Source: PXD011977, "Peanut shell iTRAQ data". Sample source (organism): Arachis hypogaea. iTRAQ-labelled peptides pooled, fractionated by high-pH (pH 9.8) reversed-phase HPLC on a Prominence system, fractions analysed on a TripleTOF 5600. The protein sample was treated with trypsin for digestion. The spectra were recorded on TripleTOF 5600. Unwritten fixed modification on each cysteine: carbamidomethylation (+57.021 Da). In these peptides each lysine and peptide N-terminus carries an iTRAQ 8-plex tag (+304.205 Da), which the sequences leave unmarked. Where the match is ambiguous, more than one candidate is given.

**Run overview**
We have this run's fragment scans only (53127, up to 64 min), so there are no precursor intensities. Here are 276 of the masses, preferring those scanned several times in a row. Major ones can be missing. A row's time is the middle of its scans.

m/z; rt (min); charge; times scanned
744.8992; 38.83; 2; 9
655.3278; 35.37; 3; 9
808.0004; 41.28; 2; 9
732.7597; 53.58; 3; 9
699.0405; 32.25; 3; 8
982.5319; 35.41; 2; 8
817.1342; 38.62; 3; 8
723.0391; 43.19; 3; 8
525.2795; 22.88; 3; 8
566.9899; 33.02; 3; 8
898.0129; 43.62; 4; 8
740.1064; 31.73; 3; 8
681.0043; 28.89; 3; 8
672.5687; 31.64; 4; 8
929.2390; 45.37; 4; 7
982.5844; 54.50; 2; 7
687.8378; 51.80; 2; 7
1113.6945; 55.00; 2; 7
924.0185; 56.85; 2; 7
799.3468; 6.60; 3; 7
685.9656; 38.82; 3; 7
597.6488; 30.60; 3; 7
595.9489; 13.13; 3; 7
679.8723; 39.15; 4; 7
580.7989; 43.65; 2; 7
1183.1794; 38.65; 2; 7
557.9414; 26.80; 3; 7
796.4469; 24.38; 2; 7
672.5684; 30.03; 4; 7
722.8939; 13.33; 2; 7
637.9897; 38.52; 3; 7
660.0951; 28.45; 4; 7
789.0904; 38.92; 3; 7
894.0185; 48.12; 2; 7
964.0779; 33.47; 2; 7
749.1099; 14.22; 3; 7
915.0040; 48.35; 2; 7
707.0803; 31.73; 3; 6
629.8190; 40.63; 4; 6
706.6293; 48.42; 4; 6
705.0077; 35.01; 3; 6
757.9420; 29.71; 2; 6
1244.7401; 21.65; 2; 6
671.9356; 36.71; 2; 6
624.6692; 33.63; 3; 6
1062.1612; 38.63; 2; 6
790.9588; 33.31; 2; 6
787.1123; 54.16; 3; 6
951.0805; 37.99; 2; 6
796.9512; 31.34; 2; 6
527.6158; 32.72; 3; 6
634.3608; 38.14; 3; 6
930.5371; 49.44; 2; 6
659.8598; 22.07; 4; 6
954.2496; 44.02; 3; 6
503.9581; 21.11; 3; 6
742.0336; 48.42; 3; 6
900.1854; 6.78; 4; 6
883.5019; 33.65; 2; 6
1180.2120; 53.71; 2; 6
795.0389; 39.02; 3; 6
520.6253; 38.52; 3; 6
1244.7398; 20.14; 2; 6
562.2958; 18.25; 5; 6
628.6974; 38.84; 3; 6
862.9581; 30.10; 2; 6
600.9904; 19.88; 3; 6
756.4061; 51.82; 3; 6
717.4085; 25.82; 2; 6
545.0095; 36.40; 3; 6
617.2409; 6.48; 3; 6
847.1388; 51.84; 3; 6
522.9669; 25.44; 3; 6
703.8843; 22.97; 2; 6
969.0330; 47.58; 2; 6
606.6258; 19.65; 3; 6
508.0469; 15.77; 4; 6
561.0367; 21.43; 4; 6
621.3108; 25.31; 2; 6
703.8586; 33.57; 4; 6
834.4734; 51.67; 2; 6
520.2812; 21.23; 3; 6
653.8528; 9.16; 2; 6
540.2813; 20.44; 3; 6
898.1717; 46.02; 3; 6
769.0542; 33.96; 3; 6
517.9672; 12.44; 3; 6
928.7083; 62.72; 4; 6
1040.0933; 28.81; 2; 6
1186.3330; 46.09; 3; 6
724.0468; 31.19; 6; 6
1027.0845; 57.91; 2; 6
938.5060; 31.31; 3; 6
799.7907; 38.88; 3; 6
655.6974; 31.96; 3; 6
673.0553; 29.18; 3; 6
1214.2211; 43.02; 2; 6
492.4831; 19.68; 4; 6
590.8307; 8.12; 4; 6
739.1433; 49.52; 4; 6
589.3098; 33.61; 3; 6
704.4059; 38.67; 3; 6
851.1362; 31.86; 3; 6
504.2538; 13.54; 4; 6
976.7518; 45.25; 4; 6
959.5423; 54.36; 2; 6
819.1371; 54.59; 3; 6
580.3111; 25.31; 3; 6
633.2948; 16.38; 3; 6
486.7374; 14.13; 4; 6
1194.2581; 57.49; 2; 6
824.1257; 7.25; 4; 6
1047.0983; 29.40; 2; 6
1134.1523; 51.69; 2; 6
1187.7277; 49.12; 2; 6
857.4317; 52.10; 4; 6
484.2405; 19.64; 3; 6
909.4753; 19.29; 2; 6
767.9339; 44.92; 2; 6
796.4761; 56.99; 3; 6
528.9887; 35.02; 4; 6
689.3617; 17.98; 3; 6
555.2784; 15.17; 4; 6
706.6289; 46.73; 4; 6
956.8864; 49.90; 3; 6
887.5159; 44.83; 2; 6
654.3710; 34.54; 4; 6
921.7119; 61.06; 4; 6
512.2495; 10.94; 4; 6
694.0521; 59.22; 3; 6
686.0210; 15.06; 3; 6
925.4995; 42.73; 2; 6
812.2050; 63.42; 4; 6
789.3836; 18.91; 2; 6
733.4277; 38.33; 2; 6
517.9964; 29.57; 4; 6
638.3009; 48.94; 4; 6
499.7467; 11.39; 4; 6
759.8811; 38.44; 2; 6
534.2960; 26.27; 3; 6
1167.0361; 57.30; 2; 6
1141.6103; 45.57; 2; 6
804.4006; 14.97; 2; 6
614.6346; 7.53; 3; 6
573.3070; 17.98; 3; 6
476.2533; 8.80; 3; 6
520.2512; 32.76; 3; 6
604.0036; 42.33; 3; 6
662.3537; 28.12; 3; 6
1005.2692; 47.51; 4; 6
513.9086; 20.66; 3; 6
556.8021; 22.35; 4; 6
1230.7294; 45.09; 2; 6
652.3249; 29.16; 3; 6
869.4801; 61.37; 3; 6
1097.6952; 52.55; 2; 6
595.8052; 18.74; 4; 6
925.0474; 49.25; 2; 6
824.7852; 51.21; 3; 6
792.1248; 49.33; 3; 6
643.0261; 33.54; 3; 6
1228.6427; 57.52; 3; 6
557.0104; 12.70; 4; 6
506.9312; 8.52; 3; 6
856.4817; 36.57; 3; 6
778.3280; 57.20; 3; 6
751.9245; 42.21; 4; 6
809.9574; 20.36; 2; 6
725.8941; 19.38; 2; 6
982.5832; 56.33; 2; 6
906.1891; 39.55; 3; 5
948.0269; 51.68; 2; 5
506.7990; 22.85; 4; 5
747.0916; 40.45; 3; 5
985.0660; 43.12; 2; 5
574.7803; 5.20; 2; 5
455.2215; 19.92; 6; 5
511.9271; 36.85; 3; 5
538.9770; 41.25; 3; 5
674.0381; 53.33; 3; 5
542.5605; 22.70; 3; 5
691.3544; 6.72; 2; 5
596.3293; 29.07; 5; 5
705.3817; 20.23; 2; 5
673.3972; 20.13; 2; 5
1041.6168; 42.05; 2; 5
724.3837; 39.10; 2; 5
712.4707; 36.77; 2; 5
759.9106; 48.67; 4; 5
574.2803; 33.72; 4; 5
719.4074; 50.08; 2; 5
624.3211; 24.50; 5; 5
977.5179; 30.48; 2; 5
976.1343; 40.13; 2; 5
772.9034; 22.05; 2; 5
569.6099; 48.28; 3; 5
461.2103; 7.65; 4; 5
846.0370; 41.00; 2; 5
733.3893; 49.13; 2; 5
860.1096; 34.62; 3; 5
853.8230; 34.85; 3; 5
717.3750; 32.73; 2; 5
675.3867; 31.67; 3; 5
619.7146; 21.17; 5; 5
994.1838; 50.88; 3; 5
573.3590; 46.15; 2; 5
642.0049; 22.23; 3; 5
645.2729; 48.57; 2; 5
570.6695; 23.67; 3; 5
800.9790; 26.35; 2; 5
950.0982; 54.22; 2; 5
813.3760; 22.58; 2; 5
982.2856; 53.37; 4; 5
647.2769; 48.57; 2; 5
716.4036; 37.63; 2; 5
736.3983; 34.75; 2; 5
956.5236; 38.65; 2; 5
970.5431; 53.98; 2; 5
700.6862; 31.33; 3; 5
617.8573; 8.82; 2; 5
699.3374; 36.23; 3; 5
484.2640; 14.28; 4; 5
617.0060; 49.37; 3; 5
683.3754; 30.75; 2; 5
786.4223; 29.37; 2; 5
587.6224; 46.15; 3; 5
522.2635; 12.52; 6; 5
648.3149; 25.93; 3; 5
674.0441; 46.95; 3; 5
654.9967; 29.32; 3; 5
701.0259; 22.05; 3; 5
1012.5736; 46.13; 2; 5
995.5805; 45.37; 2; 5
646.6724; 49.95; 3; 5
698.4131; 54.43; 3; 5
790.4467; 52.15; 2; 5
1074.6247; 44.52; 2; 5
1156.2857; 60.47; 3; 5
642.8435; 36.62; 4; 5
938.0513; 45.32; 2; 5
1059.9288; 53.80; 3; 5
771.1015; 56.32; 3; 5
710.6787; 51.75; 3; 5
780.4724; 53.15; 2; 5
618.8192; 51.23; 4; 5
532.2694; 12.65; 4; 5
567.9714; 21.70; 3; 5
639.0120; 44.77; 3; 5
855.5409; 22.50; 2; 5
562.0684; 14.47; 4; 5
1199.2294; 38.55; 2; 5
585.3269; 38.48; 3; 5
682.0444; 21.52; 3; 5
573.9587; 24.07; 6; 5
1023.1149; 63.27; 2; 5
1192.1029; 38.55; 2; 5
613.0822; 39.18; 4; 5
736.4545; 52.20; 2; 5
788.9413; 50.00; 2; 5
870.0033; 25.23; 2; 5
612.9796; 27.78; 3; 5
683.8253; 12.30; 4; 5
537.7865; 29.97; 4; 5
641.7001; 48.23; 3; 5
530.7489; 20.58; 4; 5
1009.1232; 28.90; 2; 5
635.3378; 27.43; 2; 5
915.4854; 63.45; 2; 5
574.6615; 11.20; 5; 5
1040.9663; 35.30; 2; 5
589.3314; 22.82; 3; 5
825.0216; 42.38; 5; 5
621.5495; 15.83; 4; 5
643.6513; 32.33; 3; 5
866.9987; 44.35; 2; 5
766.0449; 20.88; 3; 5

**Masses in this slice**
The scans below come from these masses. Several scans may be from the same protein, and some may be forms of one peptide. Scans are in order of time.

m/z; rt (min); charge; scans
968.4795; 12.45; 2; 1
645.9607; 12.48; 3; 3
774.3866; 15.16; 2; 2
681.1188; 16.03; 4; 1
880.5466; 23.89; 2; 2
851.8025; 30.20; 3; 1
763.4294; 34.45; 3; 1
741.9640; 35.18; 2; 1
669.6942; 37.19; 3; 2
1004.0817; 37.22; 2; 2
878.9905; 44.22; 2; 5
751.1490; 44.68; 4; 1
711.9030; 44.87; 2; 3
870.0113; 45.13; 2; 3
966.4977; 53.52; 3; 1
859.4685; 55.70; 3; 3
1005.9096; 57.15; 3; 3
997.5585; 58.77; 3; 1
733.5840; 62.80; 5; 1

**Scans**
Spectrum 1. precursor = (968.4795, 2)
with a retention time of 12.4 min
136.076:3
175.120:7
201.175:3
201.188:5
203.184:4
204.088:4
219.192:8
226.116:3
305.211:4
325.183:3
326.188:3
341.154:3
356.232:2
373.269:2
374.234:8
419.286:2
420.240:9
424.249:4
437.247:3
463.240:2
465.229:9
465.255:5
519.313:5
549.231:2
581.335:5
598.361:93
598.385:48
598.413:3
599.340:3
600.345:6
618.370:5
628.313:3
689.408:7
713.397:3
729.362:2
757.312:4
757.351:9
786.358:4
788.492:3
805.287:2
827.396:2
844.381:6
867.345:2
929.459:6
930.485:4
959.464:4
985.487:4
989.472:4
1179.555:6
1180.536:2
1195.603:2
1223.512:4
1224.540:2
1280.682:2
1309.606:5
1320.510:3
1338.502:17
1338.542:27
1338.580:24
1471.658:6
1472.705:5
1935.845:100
Marked peaks: y1 +R 175.120, y5 598.361, y6 +D 713.397, y8 +SE 929.459, y8++ 465.229, y10 +SY 1179.555, y12 +YE 1471.658, b2 +CY 628.313, b3 +E 757.351, b4 +S 844.381, b7 +YSE 1223.512, b8 +D 1338.542, y3-NH3 356.232, y5-NH3 581.335, b8-H2O 1320.510, a1 437.247, a3 729.362, precursor-H2O++ 959.464, int. PQV 325.183, imm Y 136.076, whole tag 305.211
Sequences that fit:
  CYESYSEDPQVVR (99%)

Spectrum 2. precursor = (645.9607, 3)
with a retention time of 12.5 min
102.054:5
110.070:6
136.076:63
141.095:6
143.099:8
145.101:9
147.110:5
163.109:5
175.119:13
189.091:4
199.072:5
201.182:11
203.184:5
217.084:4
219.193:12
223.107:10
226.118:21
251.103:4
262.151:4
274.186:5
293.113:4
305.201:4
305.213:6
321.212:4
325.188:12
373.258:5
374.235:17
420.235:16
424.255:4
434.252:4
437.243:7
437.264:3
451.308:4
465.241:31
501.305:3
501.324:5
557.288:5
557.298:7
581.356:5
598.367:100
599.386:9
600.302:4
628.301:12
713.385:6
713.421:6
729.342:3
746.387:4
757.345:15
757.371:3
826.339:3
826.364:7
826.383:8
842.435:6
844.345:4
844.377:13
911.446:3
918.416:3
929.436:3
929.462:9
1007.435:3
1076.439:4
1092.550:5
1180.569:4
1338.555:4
Same neutral mass as scan 1, at another charge and at about the same time. Recurring here: scan 1's b2, b3, b4, b8, y1, y5, y6 and y8.
Marked peaks: y1 +R 175.119, y2 +V 274.186, y3 +V 373.258, y4 +Q 501.324, y5 +P 598.367, y6 +D 713.385, y7 +E 842.435, y8 +S 929.462, y9 +Y 1092.550, b1 +C 465.241, b2 +Y 628.301, b3 +E 757.345, b4 +S 844.377, b5 +Y 1007.435, b8 +SED 1338.555, y8-H2O 911.446, b4-H2O 826.364, a1 437.243, a2 600.302, a3 729.342, int. SY-CO 223.107, int. PQ 226.118, int. SY 251.103, int. YE 293.113, int. PQV 325.188, int. PQVV 424.255, imm E 102.054, imm Y 136.076, whole tag 305.213
Sequences that fit:
  CYESYSEDPQVVR (99%)

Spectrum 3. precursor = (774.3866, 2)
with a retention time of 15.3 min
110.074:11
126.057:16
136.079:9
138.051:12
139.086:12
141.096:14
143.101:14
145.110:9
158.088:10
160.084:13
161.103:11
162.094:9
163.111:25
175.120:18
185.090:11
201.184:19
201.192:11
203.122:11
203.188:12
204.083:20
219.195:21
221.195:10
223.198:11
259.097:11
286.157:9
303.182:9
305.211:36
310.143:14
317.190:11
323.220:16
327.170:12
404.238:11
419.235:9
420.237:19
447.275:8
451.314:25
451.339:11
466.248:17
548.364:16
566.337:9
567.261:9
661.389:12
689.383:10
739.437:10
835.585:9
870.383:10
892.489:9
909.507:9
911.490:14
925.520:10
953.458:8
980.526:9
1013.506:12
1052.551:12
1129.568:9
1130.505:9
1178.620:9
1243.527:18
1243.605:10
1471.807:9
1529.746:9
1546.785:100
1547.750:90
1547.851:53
Marked peaks: y1 +R 175.120, y2 +Q 303.182, y3 +Y 466.248, y8 1013.506, b1 +D 420.237, b5 870.383, y2-NH3 286.157, imm Y 136.079
Sequences that fit:
  DDGYDIVYQR (90%)

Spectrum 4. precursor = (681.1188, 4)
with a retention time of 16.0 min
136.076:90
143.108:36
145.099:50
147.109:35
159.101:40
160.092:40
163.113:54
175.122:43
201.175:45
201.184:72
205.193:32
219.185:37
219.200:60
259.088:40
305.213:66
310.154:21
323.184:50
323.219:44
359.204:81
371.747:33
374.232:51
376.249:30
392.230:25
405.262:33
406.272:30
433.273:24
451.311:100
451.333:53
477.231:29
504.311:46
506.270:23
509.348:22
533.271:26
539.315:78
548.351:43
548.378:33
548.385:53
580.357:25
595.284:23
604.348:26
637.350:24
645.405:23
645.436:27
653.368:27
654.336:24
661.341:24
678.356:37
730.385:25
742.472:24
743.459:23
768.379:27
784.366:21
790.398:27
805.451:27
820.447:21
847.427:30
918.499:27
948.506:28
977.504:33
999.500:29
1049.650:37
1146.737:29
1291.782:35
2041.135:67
Marked peaks: y1 +K 451.311, y2 +P 548.378, y3 +P 645.436, y3++ 323.219, y4 +P 742.472, y4++ 371.747, y7 +PPL 1049.650, y8 +P 1146.737, b1 +Q 433.273, b2 +A 504.311, whole tag 305.213
Sequences that fit:
  QAPMGTQTAAAATAPPPLPPPK (90%)

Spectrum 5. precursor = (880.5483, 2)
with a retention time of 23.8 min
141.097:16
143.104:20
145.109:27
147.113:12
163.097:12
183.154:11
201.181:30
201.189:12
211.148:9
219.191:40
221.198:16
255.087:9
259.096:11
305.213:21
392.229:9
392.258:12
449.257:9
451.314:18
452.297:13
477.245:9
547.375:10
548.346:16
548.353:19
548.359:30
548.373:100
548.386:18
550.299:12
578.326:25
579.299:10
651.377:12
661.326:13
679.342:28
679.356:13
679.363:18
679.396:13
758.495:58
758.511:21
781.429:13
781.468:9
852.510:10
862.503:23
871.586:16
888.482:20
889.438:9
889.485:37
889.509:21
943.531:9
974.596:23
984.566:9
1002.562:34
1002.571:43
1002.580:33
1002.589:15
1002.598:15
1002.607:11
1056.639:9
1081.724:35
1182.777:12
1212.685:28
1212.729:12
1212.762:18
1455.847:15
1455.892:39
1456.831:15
Marked peaks: y1 +K 451.314, y2 +P 548.373, y4 +PL 758.511, y5 +L 871.586, y7 +PL 1081.724, y8 +T 1182.777, b2 +SG 449.257, b4 +ET 679.356, b6 +PL 889.485, b7 +L 1002.580, b9 +PL 1212.729, b7-H2O 984.566, whole tag 305.213
Sequences that fit:
  SGETPLLPLPK (99%)

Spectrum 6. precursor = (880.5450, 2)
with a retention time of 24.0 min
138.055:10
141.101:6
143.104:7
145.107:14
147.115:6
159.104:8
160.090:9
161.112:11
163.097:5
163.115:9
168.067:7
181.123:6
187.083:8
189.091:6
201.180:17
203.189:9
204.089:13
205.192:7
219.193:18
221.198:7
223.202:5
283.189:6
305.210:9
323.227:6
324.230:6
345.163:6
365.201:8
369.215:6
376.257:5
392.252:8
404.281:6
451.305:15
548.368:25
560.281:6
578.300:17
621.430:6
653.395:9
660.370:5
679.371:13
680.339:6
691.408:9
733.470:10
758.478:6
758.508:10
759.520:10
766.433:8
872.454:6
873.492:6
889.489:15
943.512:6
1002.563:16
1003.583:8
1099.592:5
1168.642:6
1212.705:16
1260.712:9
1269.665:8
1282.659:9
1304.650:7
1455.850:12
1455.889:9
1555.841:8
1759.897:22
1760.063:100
Same precursor as scan 5 and at about the same time. The peaks in common include scan 5's b6, b7, b9, y2 and y4.
Marked peaks: y2 +PK 548.368, y4 +PL 758.508, b1 +S 392.252, b3 +GE 578.300, b6 +TPL 889.489, b7 +L 1002.563, b9 +PL 1212.705, precursor 1760.063, whole tag 305.210
Sequences that fit:
  SGETPLLPLPK (99%)

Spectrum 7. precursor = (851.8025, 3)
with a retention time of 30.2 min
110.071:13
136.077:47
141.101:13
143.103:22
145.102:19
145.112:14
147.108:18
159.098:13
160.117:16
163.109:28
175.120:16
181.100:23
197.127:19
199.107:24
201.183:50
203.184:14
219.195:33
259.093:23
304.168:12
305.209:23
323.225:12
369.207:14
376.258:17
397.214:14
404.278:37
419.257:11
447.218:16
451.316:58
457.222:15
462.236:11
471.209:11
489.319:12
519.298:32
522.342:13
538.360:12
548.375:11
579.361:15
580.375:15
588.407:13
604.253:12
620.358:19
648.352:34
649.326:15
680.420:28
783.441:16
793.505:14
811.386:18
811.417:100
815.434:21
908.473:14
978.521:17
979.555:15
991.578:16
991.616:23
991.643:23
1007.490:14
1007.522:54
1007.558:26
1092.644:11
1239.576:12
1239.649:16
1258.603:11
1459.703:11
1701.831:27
Marked peaks: y1 +K 451.316, y4 +TGA 680.420, y5 +I 793.505, y7 +PT 991.616, y8 +T 1092.644, b1 +V 404.278, b2 +D 519.298, b3 +E 648.352, b4 +Y 811.417, b5 +P 908.473, b6 +V 1007.522, b10 1459.703, a3 620.358, imm Y 136.077, whole tag 305.209
Sequences that fit:
  VDEYPVYSMATPTITGAK isolated at M+2 (99%)

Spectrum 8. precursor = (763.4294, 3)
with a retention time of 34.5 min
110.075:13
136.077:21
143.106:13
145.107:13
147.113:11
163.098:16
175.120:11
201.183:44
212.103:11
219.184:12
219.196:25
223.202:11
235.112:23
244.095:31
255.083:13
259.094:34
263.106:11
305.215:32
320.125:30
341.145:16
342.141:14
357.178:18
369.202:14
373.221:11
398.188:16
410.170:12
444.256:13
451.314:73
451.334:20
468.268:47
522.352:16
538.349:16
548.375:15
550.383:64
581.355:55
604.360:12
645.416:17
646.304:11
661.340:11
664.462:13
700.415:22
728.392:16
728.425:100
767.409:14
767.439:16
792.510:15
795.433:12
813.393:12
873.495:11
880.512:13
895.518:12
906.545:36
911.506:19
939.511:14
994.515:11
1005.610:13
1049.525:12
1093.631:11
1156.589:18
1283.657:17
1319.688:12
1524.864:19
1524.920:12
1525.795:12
Marked peaks: y1 +K 451.314, y2 +V 550.383, y4 +EL 792.510, y5 +N 906.545, y6 +V 1005.610, b1 +Y 468.268, b2 +L 581.355, b3 +F 728.425, b5 +PN 939.511, b8 +ESQ 1283.657, a3 700.415, int. PNE 341.145, imm Y 136.077
Sequences that fit:
  YLFPNESQVNELVK (99%)

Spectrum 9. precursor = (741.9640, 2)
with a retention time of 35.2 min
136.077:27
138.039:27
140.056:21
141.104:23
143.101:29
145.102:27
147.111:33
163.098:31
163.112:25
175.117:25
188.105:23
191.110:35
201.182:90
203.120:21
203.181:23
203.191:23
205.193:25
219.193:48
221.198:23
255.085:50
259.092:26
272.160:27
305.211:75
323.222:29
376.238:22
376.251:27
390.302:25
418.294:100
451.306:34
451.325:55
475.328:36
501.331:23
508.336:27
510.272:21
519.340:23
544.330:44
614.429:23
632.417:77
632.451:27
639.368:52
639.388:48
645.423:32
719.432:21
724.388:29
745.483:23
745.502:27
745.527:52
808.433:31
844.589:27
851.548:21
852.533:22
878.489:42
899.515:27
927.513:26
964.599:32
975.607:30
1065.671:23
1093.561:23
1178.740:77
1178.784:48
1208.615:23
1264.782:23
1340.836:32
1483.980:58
Marked peaks: y1 +K 451.325, y2 +G 508.336, y3 +M 639.388, y5 +LV 851.548, y6 +I 964.599, y7 +T 1065.671, b1 +L 418.294, b2 +T 519.340, b3 +I 632.417, b4 +L 745.502, b5 +V 844.589, b6 +M 975.607, b2-H2O 501.331, b3-H2O 614.429, a1 390.302, whole tag 305.211
Sequences that fit:
  LTILVMGK (99%)

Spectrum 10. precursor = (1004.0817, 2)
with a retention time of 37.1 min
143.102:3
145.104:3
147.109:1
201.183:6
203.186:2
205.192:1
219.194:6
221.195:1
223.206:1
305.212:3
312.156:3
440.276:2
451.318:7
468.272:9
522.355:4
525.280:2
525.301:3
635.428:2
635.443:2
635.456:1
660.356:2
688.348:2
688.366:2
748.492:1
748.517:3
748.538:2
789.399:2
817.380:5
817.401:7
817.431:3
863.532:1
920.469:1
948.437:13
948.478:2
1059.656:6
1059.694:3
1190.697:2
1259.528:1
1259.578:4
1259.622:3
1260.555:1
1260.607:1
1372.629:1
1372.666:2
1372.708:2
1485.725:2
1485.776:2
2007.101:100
Marked peaks: y1 +K 451.318, y2 +A 522.355, y3 +L 635.443, y4 +I 748.517, y7 +PVD 1059.656, y8 +M 1190.697, b1 +Y 468.272, b2 +G 525.301, b3 +Y 688.366, b4 +E 817.401, b5 +M 948.437, b8 +PVD 1259.578, b9 +I 1372.666, b10 +L 1485.776, a1 440.276, a3 660.356, a4 789.399, precursor 2007.101, int. PVD 312.156, whole tag 305.212
Sequences that fit:
  YGYEMPVDILAK (99%)

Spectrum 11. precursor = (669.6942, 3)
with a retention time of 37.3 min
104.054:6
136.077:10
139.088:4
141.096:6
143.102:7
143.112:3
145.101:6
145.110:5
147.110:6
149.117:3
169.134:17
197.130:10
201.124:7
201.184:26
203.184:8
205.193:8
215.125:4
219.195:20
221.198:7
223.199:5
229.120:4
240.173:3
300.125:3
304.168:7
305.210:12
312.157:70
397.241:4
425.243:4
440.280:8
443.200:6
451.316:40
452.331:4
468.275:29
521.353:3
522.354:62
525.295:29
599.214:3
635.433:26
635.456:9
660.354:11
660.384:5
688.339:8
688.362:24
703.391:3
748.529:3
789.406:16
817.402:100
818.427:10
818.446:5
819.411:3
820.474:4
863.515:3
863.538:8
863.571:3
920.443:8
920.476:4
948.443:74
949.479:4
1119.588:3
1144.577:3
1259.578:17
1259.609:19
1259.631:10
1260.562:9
Same neutral mass as scan 10, in a different charge state and at about the same time. Recurring here: scan 10's b3, b4, b5, b8, y1, y2, y3 and y4.
Marked peaks: y1 +K 451.316, y2 +A 522.354, y3 +L 635.433, y4 +I 748.529, y5 +D 863.538, y9++ 660.384, b1 +Y 468.275, b2 +G 525.295, b3 +Y 688.362, b4 +E 817.402, b5 +M 948.443, b7 +PV 1144.577, b8 +D 1259.578, a1 440.280, a3 660.354, a4 789.406, a5 920.443, int. PV-CO 169.134, int. PV 197.130, int. DI-CO 201.124, int. DI 229.120, int. PVD 312.157, imm M 104.054, imm Y 136.077, whole tag 305.210
Sequences that fit:
  YGYEMPVDILAK (99%)

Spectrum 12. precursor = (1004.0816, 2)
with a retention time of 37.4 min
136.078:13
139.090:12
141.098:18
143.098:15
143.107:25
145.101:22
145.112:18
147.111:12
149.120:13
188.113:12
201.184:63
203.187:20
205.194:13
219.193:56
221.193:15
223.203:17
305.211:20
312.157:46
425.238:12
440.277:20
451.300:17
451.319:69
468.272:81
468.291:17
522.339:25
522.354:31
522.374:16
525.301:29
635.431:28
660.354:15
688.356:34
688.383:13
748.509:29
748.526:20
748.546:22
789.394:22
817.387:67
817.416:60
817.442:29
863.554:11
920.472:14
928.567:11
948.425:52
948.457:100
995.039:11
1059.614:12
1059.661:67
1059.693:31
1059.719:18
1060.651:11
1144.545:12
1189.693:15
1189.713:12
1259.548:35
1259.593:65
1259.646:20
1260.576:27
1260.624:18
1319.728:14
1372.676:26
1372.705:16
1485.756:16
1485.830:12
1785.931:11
The same precursor as scan 10 and at about the same time. Recurring here: scan 10's b8, b9, b10, y1, y2, y3, y4 and y7.
Marked peaks: y1 +K 451.319, y2 +A 522.354, y3 +L 635.431, y4 +I 748.526, y5 +D 863.554, y7 +PV 1059.661, b1 +Y 468.272, b2 +G 525.301, b3 +Y 688.356, b4 +E 817.416, b5 +M 948.457, b7 +PV 1144.545, b8 +D 1259.593, b9 +I 1372.676, b10 +L 1485.756, a1 440.277, a3 660.354, precursor-H2O++ 995.039, int. PVD 312.157, int. PVDI 425.238, imm Y 136.078, whole tag 305.211
Sequences that fit:
  YGYEMPVDILAK (99%)

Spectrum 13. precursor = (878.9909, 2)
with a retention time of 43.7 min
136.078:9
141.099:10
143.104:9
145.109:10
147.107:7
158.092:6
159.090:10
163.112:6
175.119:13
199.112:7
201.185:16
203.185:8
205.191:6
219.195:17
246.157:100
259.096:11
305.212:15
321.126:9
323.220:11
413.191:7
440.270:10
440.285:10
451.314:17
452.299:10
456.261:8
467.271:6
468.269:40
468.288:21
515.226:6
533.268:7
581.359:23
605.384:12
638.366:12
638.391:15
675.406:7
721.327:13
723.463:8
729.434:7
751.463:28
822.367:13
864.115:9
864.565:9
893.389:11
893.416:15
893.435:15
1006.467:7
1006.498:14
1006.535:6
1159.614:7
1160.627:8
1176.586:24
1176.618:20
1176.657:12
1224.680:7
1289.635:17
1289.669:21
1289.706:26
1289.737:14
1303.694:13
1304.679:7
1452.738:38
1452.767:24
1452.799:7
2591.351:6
Marked peaks: y1 +R 175.119, y2 +A 246.157, y5 +TAD 533.268, y7 +GM 721.327, y8 +T 822.367, y9 +A 893.416, y10 +L 1006.498, y12 +GL 1176.618, y13 +L 1289.706, b1 +Y 468.269, b2 +L 581.359, b3 +G 638.391, b4 +L 751.463, b5 +L 864.565, b9 1224.680, y1-NH3 158.092, a1 440.285, imm Y 136.078, whole tag 305.212
Sequences that fit:
  YLGLLATGMTADAR (99%)

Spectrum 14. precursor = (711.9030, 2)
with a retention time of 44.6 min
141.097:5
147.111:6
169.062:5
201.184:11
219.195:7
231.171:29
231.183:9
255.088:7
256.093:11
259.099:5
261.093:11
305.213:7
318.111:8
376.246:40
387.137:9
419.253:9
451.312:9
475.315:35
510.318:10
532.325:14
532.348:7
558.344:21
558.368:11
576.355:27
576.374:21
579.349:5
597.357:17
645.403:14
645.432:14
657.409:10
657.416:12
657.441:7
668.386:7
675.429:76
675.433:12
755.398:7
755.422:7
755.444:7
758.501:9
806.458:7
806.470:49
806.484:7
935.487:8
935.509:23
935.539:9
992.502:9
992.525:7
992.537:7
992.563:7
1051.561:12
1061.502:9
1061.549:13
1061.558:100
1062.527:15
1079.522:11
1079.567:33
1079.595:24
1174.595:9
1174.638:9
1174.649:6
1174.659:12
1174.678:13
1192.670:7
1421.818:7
Marked peaks: y2 +LV 231.171, b1 +A 376.246, b2 +V 475.315, b3 +T 576.374, b4 +V 675.433, b5 +M 806.470, b6 +E 935.509, b7 +G 992.537, b8 +S 1079.567, b9 +I 1192.670, b3-H2O 558.344, b4-H2O 657.416, b8-H2O 1061.558, b9-H2O 1174.649, int. MEG 318.111, whole tag 305.213
Sequences that fit:
  AVTVMEGSILV (99%)

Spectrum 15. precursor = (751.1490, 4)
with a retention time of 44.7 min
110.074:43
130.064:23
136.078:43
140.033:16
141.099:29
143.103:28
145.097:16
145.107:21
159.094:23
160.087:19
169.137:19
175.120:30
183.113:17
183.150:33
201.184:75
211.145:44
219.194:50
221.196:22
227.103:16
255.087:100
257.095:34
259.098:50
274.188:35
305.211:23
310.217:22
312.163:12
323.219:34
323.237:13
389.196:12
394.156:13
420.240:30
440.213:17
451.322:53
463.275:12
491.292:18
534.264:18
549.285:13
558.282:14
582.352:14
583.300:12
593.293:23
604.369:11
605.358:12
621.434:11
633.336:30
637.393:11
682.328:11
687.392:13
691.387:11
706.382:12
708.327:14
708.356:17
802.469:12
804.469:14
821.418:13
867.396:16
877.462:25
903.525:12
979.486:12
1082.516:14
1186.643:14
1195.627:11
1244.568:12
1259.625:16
Marked peaks: y1 +R 175.120, y5 593.293, y6 +D 708.327, y7 +L 821.418, y9 +NF 1082.516, b1 +W 491.292, b2 +I 604.369, imm W 159.094, whole tag 305.211
Sequences that fit:
  WIESENKVEPVNFLDAEFAR (80%)

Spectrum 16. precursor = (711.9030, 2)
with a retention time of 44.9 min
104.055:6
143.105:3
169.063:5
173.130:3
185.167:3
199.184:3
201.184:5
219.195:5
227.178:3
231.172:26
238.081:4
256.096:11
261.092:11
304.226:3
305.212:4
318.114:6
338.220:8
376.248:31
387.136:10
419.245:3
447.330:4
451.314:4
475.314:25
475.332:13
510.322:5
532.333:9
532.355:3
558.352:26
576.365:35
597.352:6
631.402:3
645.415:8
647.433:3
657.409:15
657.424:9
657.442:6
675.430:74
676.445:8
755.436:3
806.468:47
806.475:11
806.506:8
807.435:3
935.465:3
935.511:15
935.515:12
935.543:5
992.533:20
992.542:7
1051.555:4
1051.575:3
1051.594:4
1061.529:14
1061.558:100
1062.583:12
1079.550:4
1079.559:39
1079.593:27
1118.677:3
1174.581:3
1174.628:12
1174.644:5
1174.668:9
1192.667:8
The same precursor as scan 14 and at about the same time. Shared peaks include scan 14's b3, b4, b5, b6, b7, b8, b9 and y2.
Marked peaks: y2 +LV 231.172, b1 +A 376.248, b2 +V 475.314, b3 +T 576.365, b4 +V 675.430, b5 +M 806.475, b6 +E 935.515, b7 +G 992.542, b8 +S 1079.559, b9 +I 1192.667, b3-H2O 558.352, b4-H2O 657.424, b8-H2O 1061.558, b9-H2O 1174.644, a2 447.330, a8 1051.575, int. ME 261.092, int. MEG 318.114, imm M 104.055, whole tag 305.212
Sequences that fit:
  AVTVMEGSILV (99%)

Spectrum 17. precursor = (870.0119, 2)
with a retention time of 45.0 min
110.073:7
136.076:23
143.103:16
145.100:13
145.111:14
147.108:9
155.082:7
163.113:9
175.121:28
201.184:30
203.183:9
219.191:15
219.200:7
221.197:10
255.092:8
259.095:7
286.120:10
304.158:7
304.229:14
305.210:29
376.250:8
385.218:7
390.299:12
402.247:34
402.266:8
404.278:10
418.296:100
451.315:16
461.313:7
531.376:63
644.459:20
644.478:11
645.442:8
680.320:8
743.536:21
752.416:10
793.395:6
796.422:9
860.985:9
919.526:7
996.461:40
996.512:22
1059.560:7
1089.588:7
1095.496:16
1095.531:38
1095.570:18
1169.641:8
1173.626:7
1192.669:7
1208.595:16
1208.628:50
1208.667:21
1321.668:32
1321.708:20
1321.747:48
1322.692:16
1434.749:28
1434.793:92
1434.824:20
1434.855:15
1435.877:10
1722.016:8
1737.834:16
Marked peaks: y1 +R 175.121, y3 +NL 402.247, y8 996.461, y9 +V 1095.531, y10 +L 1208.628, y11 +L 1321.708, b1 +L 418.296, b2 +L 531.376, b3 +L 644.459, b4 +V 743.536, y3-NH3 385.218, b10-NH3 1434.793, a1 390.299, precursor-H2O++ 860.985, imm Y 136.076, whole tag 305.210
Sequences that fit:
  LLLVSQTYDNLR (99%)

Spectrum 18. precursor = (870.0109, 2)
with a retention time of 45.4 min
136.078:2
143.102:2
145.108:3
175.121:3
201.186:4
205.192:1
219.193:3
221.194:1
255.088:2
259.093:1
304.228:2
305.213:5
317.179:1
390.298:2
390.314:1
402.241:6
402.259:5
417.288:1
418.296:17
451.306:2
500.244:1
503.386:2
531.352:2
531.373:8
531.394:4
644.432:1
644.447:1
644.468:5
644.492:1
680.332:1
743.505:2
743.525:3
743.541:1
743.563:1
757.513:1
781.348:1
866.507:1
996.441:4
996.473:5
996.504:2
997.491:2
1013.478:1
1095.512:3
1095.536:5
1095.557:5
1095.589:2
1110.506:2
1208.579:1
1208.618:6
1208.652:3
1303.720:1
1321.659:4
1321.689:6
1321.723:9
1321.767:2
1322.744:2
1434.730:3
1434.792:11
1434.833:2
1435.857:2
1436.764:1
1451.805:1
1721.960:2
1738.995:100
Same precursor as scan 17 and at about the same time. Shared peaks include scan 17's b3, b4, y1, y3, y8, y9, y10 and y11.
Marked peaks: y1 +R 175.121, y3 +NL 402.241, y5 +YD 680.332, y8 +SQT 996.473, y9 +V 1095.536, y10 +L 1208.618, y11 +L 1321.723, b1 +L 418.296, b2 +L 531.373, b3 +L 644.468, b4 +V 743.541, b10 1451.805, y4-NH3 500.244, y11-H2O 1303.720, b10-NH3 1434.792, a1 390.298, a2 503.386, precursor 1738.995, imm Y 136.078, whole tag 305.213
Sequences that fit:
  LLLVSQTYDNLR (99%)

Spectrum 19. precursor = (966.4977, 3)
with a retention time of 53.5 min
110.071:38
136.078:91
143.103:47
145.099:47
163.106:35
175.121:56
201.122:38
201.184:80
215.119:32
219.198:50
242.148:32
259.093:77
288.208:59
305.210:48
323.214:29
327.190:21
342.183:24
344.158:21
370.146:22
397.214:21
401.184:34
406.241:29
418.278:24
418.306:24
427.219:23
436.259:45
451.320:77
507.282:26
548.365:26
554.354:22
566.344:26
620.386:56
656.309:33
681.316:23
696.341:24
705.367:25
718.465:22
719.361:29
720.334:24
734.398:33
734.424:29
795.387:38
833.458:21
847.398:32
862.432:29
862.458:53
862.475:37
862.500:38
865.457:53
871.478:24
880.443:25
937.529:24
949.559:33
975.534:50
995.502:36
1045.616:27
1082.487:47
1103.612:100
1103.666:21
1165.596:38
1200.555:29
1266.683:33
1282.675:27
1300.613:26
Marked peaks: y1 +R 175.121, y2 +I 288.208, y5 +YDD 681.316, y18++ 1082.487, b1 +M 436.259, b2 +A 507.282, b3 +L 620.386, b4 +N 734.424, b5 +Q 862.475, b7 +LQ 1103.612, b8 +Y 1266.683, imm Y 136.078
Sequences that fit:
  MALNQLQYMSLSMSSINYDDIR (90%)

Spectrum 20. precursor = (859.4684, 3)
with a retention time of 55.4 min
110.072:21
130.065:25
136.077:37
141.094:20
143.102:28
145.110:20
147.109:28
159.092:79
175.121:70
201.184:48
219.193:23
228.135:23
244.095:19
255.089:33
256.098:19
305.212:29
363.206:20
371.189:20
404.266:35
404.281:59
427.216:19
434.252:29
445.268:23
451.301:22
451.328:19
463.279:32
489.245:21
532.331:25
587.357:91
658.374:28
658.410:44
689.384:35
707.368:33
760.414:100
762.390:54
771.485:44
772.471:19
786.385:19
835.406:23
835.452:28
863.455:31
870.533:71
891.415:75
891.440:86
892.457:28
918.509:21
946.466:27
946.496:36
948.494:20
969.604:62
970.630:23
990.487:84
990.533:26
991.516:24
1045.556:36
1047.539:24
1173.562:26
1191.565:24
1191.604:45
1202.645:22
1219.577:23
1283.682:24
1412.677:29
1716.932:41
Marked peaks: y1 +R 175.121, y3 +ST 363.206, y7 707.368, y9 +LQ 948.494, y11 +N[+0.9840]Q 1191.604, b2 +AS 463.279, b4 +PE 689.384, b5 +A 760.414, b6 +W 946.496, b7 +V 1045.556, y11-H2O 1173.562, b2-H2O 445.268, a3 532.331, imm W 159.092, whole tag 305.212
Sequences that fit:
  ASPEAWVQLVN[+0.9840]QLQSGSLSTR (55%)
  ASPEAWVQLVNQLQ[+0.9840]SGSLSTR (25%)
  ASPEAWVQLVNQ[+0.9840]LQSGSLSTR (15%)
The doubt is over which residue is modified.

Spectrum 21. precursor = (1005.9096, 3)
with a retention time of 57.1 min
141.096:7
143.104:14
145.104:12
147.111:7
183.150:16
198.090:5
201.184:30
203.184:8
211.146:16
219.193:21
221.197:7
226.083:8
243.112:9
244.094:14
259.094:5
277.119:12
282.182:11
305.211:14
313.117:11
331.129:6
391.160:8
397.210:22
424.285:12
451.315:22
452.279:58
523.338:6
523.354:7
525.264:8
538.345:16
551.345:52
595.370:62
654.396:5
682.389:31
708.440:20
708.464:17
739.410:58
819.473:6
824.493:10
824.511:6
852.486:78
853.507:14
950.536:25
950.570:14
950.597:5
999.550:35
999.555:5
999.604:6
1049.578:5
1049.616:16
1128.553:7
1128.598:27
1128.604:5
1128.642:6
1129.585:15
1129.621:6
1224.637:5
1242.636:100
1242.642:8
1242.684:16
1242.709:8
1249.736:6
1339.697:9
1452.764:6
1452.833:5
Marked peaks: y1 +K 451.315, y2 +S 538.345, y3 +G 595.370, y4 +L 708.464, y6 +NQ 950.570, y7 +V 1049.616, y9 +SL 1249.736, b1 +F 452.279, b2 +V 551.345, b3 +M 682.389, b4 +G 739.410, b5 +L 852.486, b6 +F 999.555, b7 +E 1128.604, b8 +N 1242.642, b9 +P 1339.697, b10 +L 1452.764, y5-NH3 819.473, b8-H2O 1224.637, a1 424.285, a2 523.354, a3 654.396, a5 824.493, int. FE 277.119, int. PLA 282.182, int. FEN 391.160, int. PLADQ 525.264, whole tag 305.211
Sequences that fit:
  FVMGLFENPLADQSLVNQLGSK (99%)

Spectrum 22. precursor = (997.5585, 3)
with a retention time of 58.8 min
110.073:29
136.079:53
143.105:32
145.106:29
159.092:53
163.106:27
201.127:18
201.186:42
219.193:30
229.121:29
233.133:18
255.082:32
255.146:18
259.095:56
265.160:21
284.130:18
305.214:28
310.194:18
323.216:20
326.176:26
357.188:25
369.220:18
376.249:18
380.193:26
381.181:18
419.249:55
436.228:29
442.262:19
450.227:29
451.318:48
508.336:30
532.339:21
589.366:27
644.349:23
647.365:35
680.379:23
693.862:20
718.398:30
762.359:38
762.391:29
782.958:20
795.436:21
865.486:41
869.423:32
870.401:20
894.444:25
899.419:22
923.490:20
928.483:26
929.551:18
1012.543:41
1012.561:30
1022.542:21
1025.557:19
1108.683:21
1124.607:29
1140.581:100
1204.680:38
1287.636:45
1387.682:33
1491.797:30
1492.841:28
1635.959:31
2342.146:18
Marked peaks: y12 1204.680, y15 +GTE 1491.797, b1 +N 419.249, b2 +I 532.339, b3 +D 647.365, b4 +D 762.391, b5++ +H 450.227, b6 +L 1012.543, b7 +Q 1140.581, b9++ +FV 693.862, b14-H2O++ 928.483, imm H 110.073, whole tag 305.214
Sequences that fit:
  NIDDHLQFVLGTESGMITSIVAAVR (90%)

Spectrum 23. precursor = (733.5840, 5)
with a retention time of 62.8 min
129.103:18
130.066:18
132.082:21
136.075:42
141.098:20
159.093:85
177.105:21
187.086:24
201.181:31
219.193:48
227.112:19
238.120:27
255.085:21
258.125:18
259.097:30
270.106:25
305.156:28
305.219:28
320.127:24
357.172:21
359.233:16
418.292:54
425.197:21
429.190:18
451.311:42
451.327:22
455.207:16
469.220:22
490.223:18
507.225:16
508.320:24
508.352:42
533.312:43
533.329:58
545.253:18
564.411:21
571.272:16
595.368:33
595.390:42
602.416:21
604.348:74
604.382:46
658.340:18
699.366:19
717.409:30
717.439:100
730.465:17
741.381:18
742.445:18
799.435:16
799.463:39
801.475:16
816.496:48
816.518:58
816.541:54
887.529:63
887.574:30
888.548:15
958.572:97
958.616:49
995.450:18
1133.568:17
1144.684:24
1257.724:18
Marked peaks: y1 +K 451.311, y3 +SG 595.368, y4 +F 742.445, y5 +G 799.463, b1 +I 418.292, b2 +D 533.329, b4 +AL 717.439, b5 +V 816.518, b7 +AA 958.572, b8 +W 1144.684, imm Y 136.075, imm W 159.093
Sequences that fit:
  IDALVAAWLPGTEGQGVADTLFGDYGFSGK (90%)

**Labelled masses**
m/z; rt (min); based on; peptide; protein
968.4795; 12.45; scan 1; CYESYSEDPQVVR; beta-glucosidase (A0A445C4F8)
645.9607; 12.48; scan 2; CYESYSEDPQVVR; beta-glucosidase (A0A445C4F8)
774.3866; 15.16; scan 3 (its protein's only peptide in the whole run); DDGYDIVYQR; Paladin (A0A444YJC2) (rests on one peptide)
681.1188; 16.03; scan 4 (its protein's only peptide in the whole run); QAPMGTQTAAAATAPPPLPPPK; Transmembrane protein (A0A6B9V643) (rests on one peptide)
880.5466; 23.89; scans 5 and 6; SGETPLLPLPK; beta-glucosidase (A0A445C4F8)
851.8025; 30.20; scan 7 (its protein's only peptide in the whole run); VDEYPVYSMATPTITGAK isolated at M+2; Paladin (A0A444YJC2) (rests on one peptide)
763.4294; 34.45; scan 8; YLFPNESQVNELVK; Quinolinate synthase, chloroplastic (A0A445EQT2)
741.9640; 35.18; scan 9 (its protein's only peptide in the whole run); LTILVMGK; AIG1-type G domain-containing protein (A0A445CUB1) (rests on one peptide)
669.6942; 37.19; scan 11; YGYEMPVDILAK; Proteasome subunit alpha type (A0A445ANY1)
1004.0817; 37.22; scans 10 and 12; YGYEMPVDILAK; Proteasome subunit alpha type (A0A445ANY1)
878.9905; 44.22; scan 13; YLGLLATGMTADAR; Proteasome subunit alpha type (A0A445ANY1)
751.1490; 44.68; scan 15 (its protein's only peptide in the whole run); WIESENKVEPVNFLDAEFAR (uncertain); Peptidase S9 prolyl oligopeptidase catalytic domain-containing protein (A0A445APC2), if the peptide is right (rests on one peptide)
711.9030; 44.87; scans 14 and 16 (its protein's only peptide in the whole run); AVTVMEGSILV; Isomerase (A0A444YGX7) (rests on one peptide)
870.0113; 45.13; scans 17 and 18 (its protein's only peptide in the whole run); LLLVSQTYDNLR; Uncharacterized protein (A0A445B242) (rests on one peptide)
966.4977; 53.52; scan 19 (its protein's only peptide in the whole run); MALNQLQYMSLSMSSINYDDIR; Replication factor C subunit 1 (A0A445A6A9) (rests on one peptide)
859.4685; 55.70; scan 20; ASPEAWVQLVN[+0.9840]QLQSGSLSTR (site uncertain); beta-glucosidase (A0A445C4F8)
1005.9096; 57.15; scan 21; FVMGLFENPLADQSLVNQLGSK; beta-glucosidase (A0A445C4F8)
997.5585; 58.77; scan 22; NIDDHLQFVLGTESGMITSIVAAVR; Quinolinate synthase, chloroplastic (A0A445EQT2)
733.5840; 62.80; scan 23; IDALVAAWLPGTEGQGVADTLFGDYGFSGK; beta-glucosidase (A0A445C4F8)

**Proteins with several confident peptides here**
- Scans 1, 2, 5, 6, 20, 21 and 23: 5 peptides of beta-glucosidase (Ahy_A07g031592, A0A445C4F8). These scans cover residues 91-111, 185-197, 380-401, 423-433 and 563-592 of its 630 residues.
- Scans 3 and 7: 2 peptides of Paladin (Ahy_B06g080845, A0A444YJC2). These scans cover residues 913-930 and 1051-1060 of its 1297 residues.
- Scans 8 and 22: 2 peptides of Quinolinate synthase, chloroplastic (Ahy_A01g002278, A0A445EQT2). These scans cover residues 248-261 and 546-570 of its 721 residues.
- Scans 10, 11, 12 and 13: 2 peptides of Proteasome subunit alpha type (Ahy_A01g004655, A0A445ANY1). These scans cover residues 75-88 and 105-116 of its 246 residues.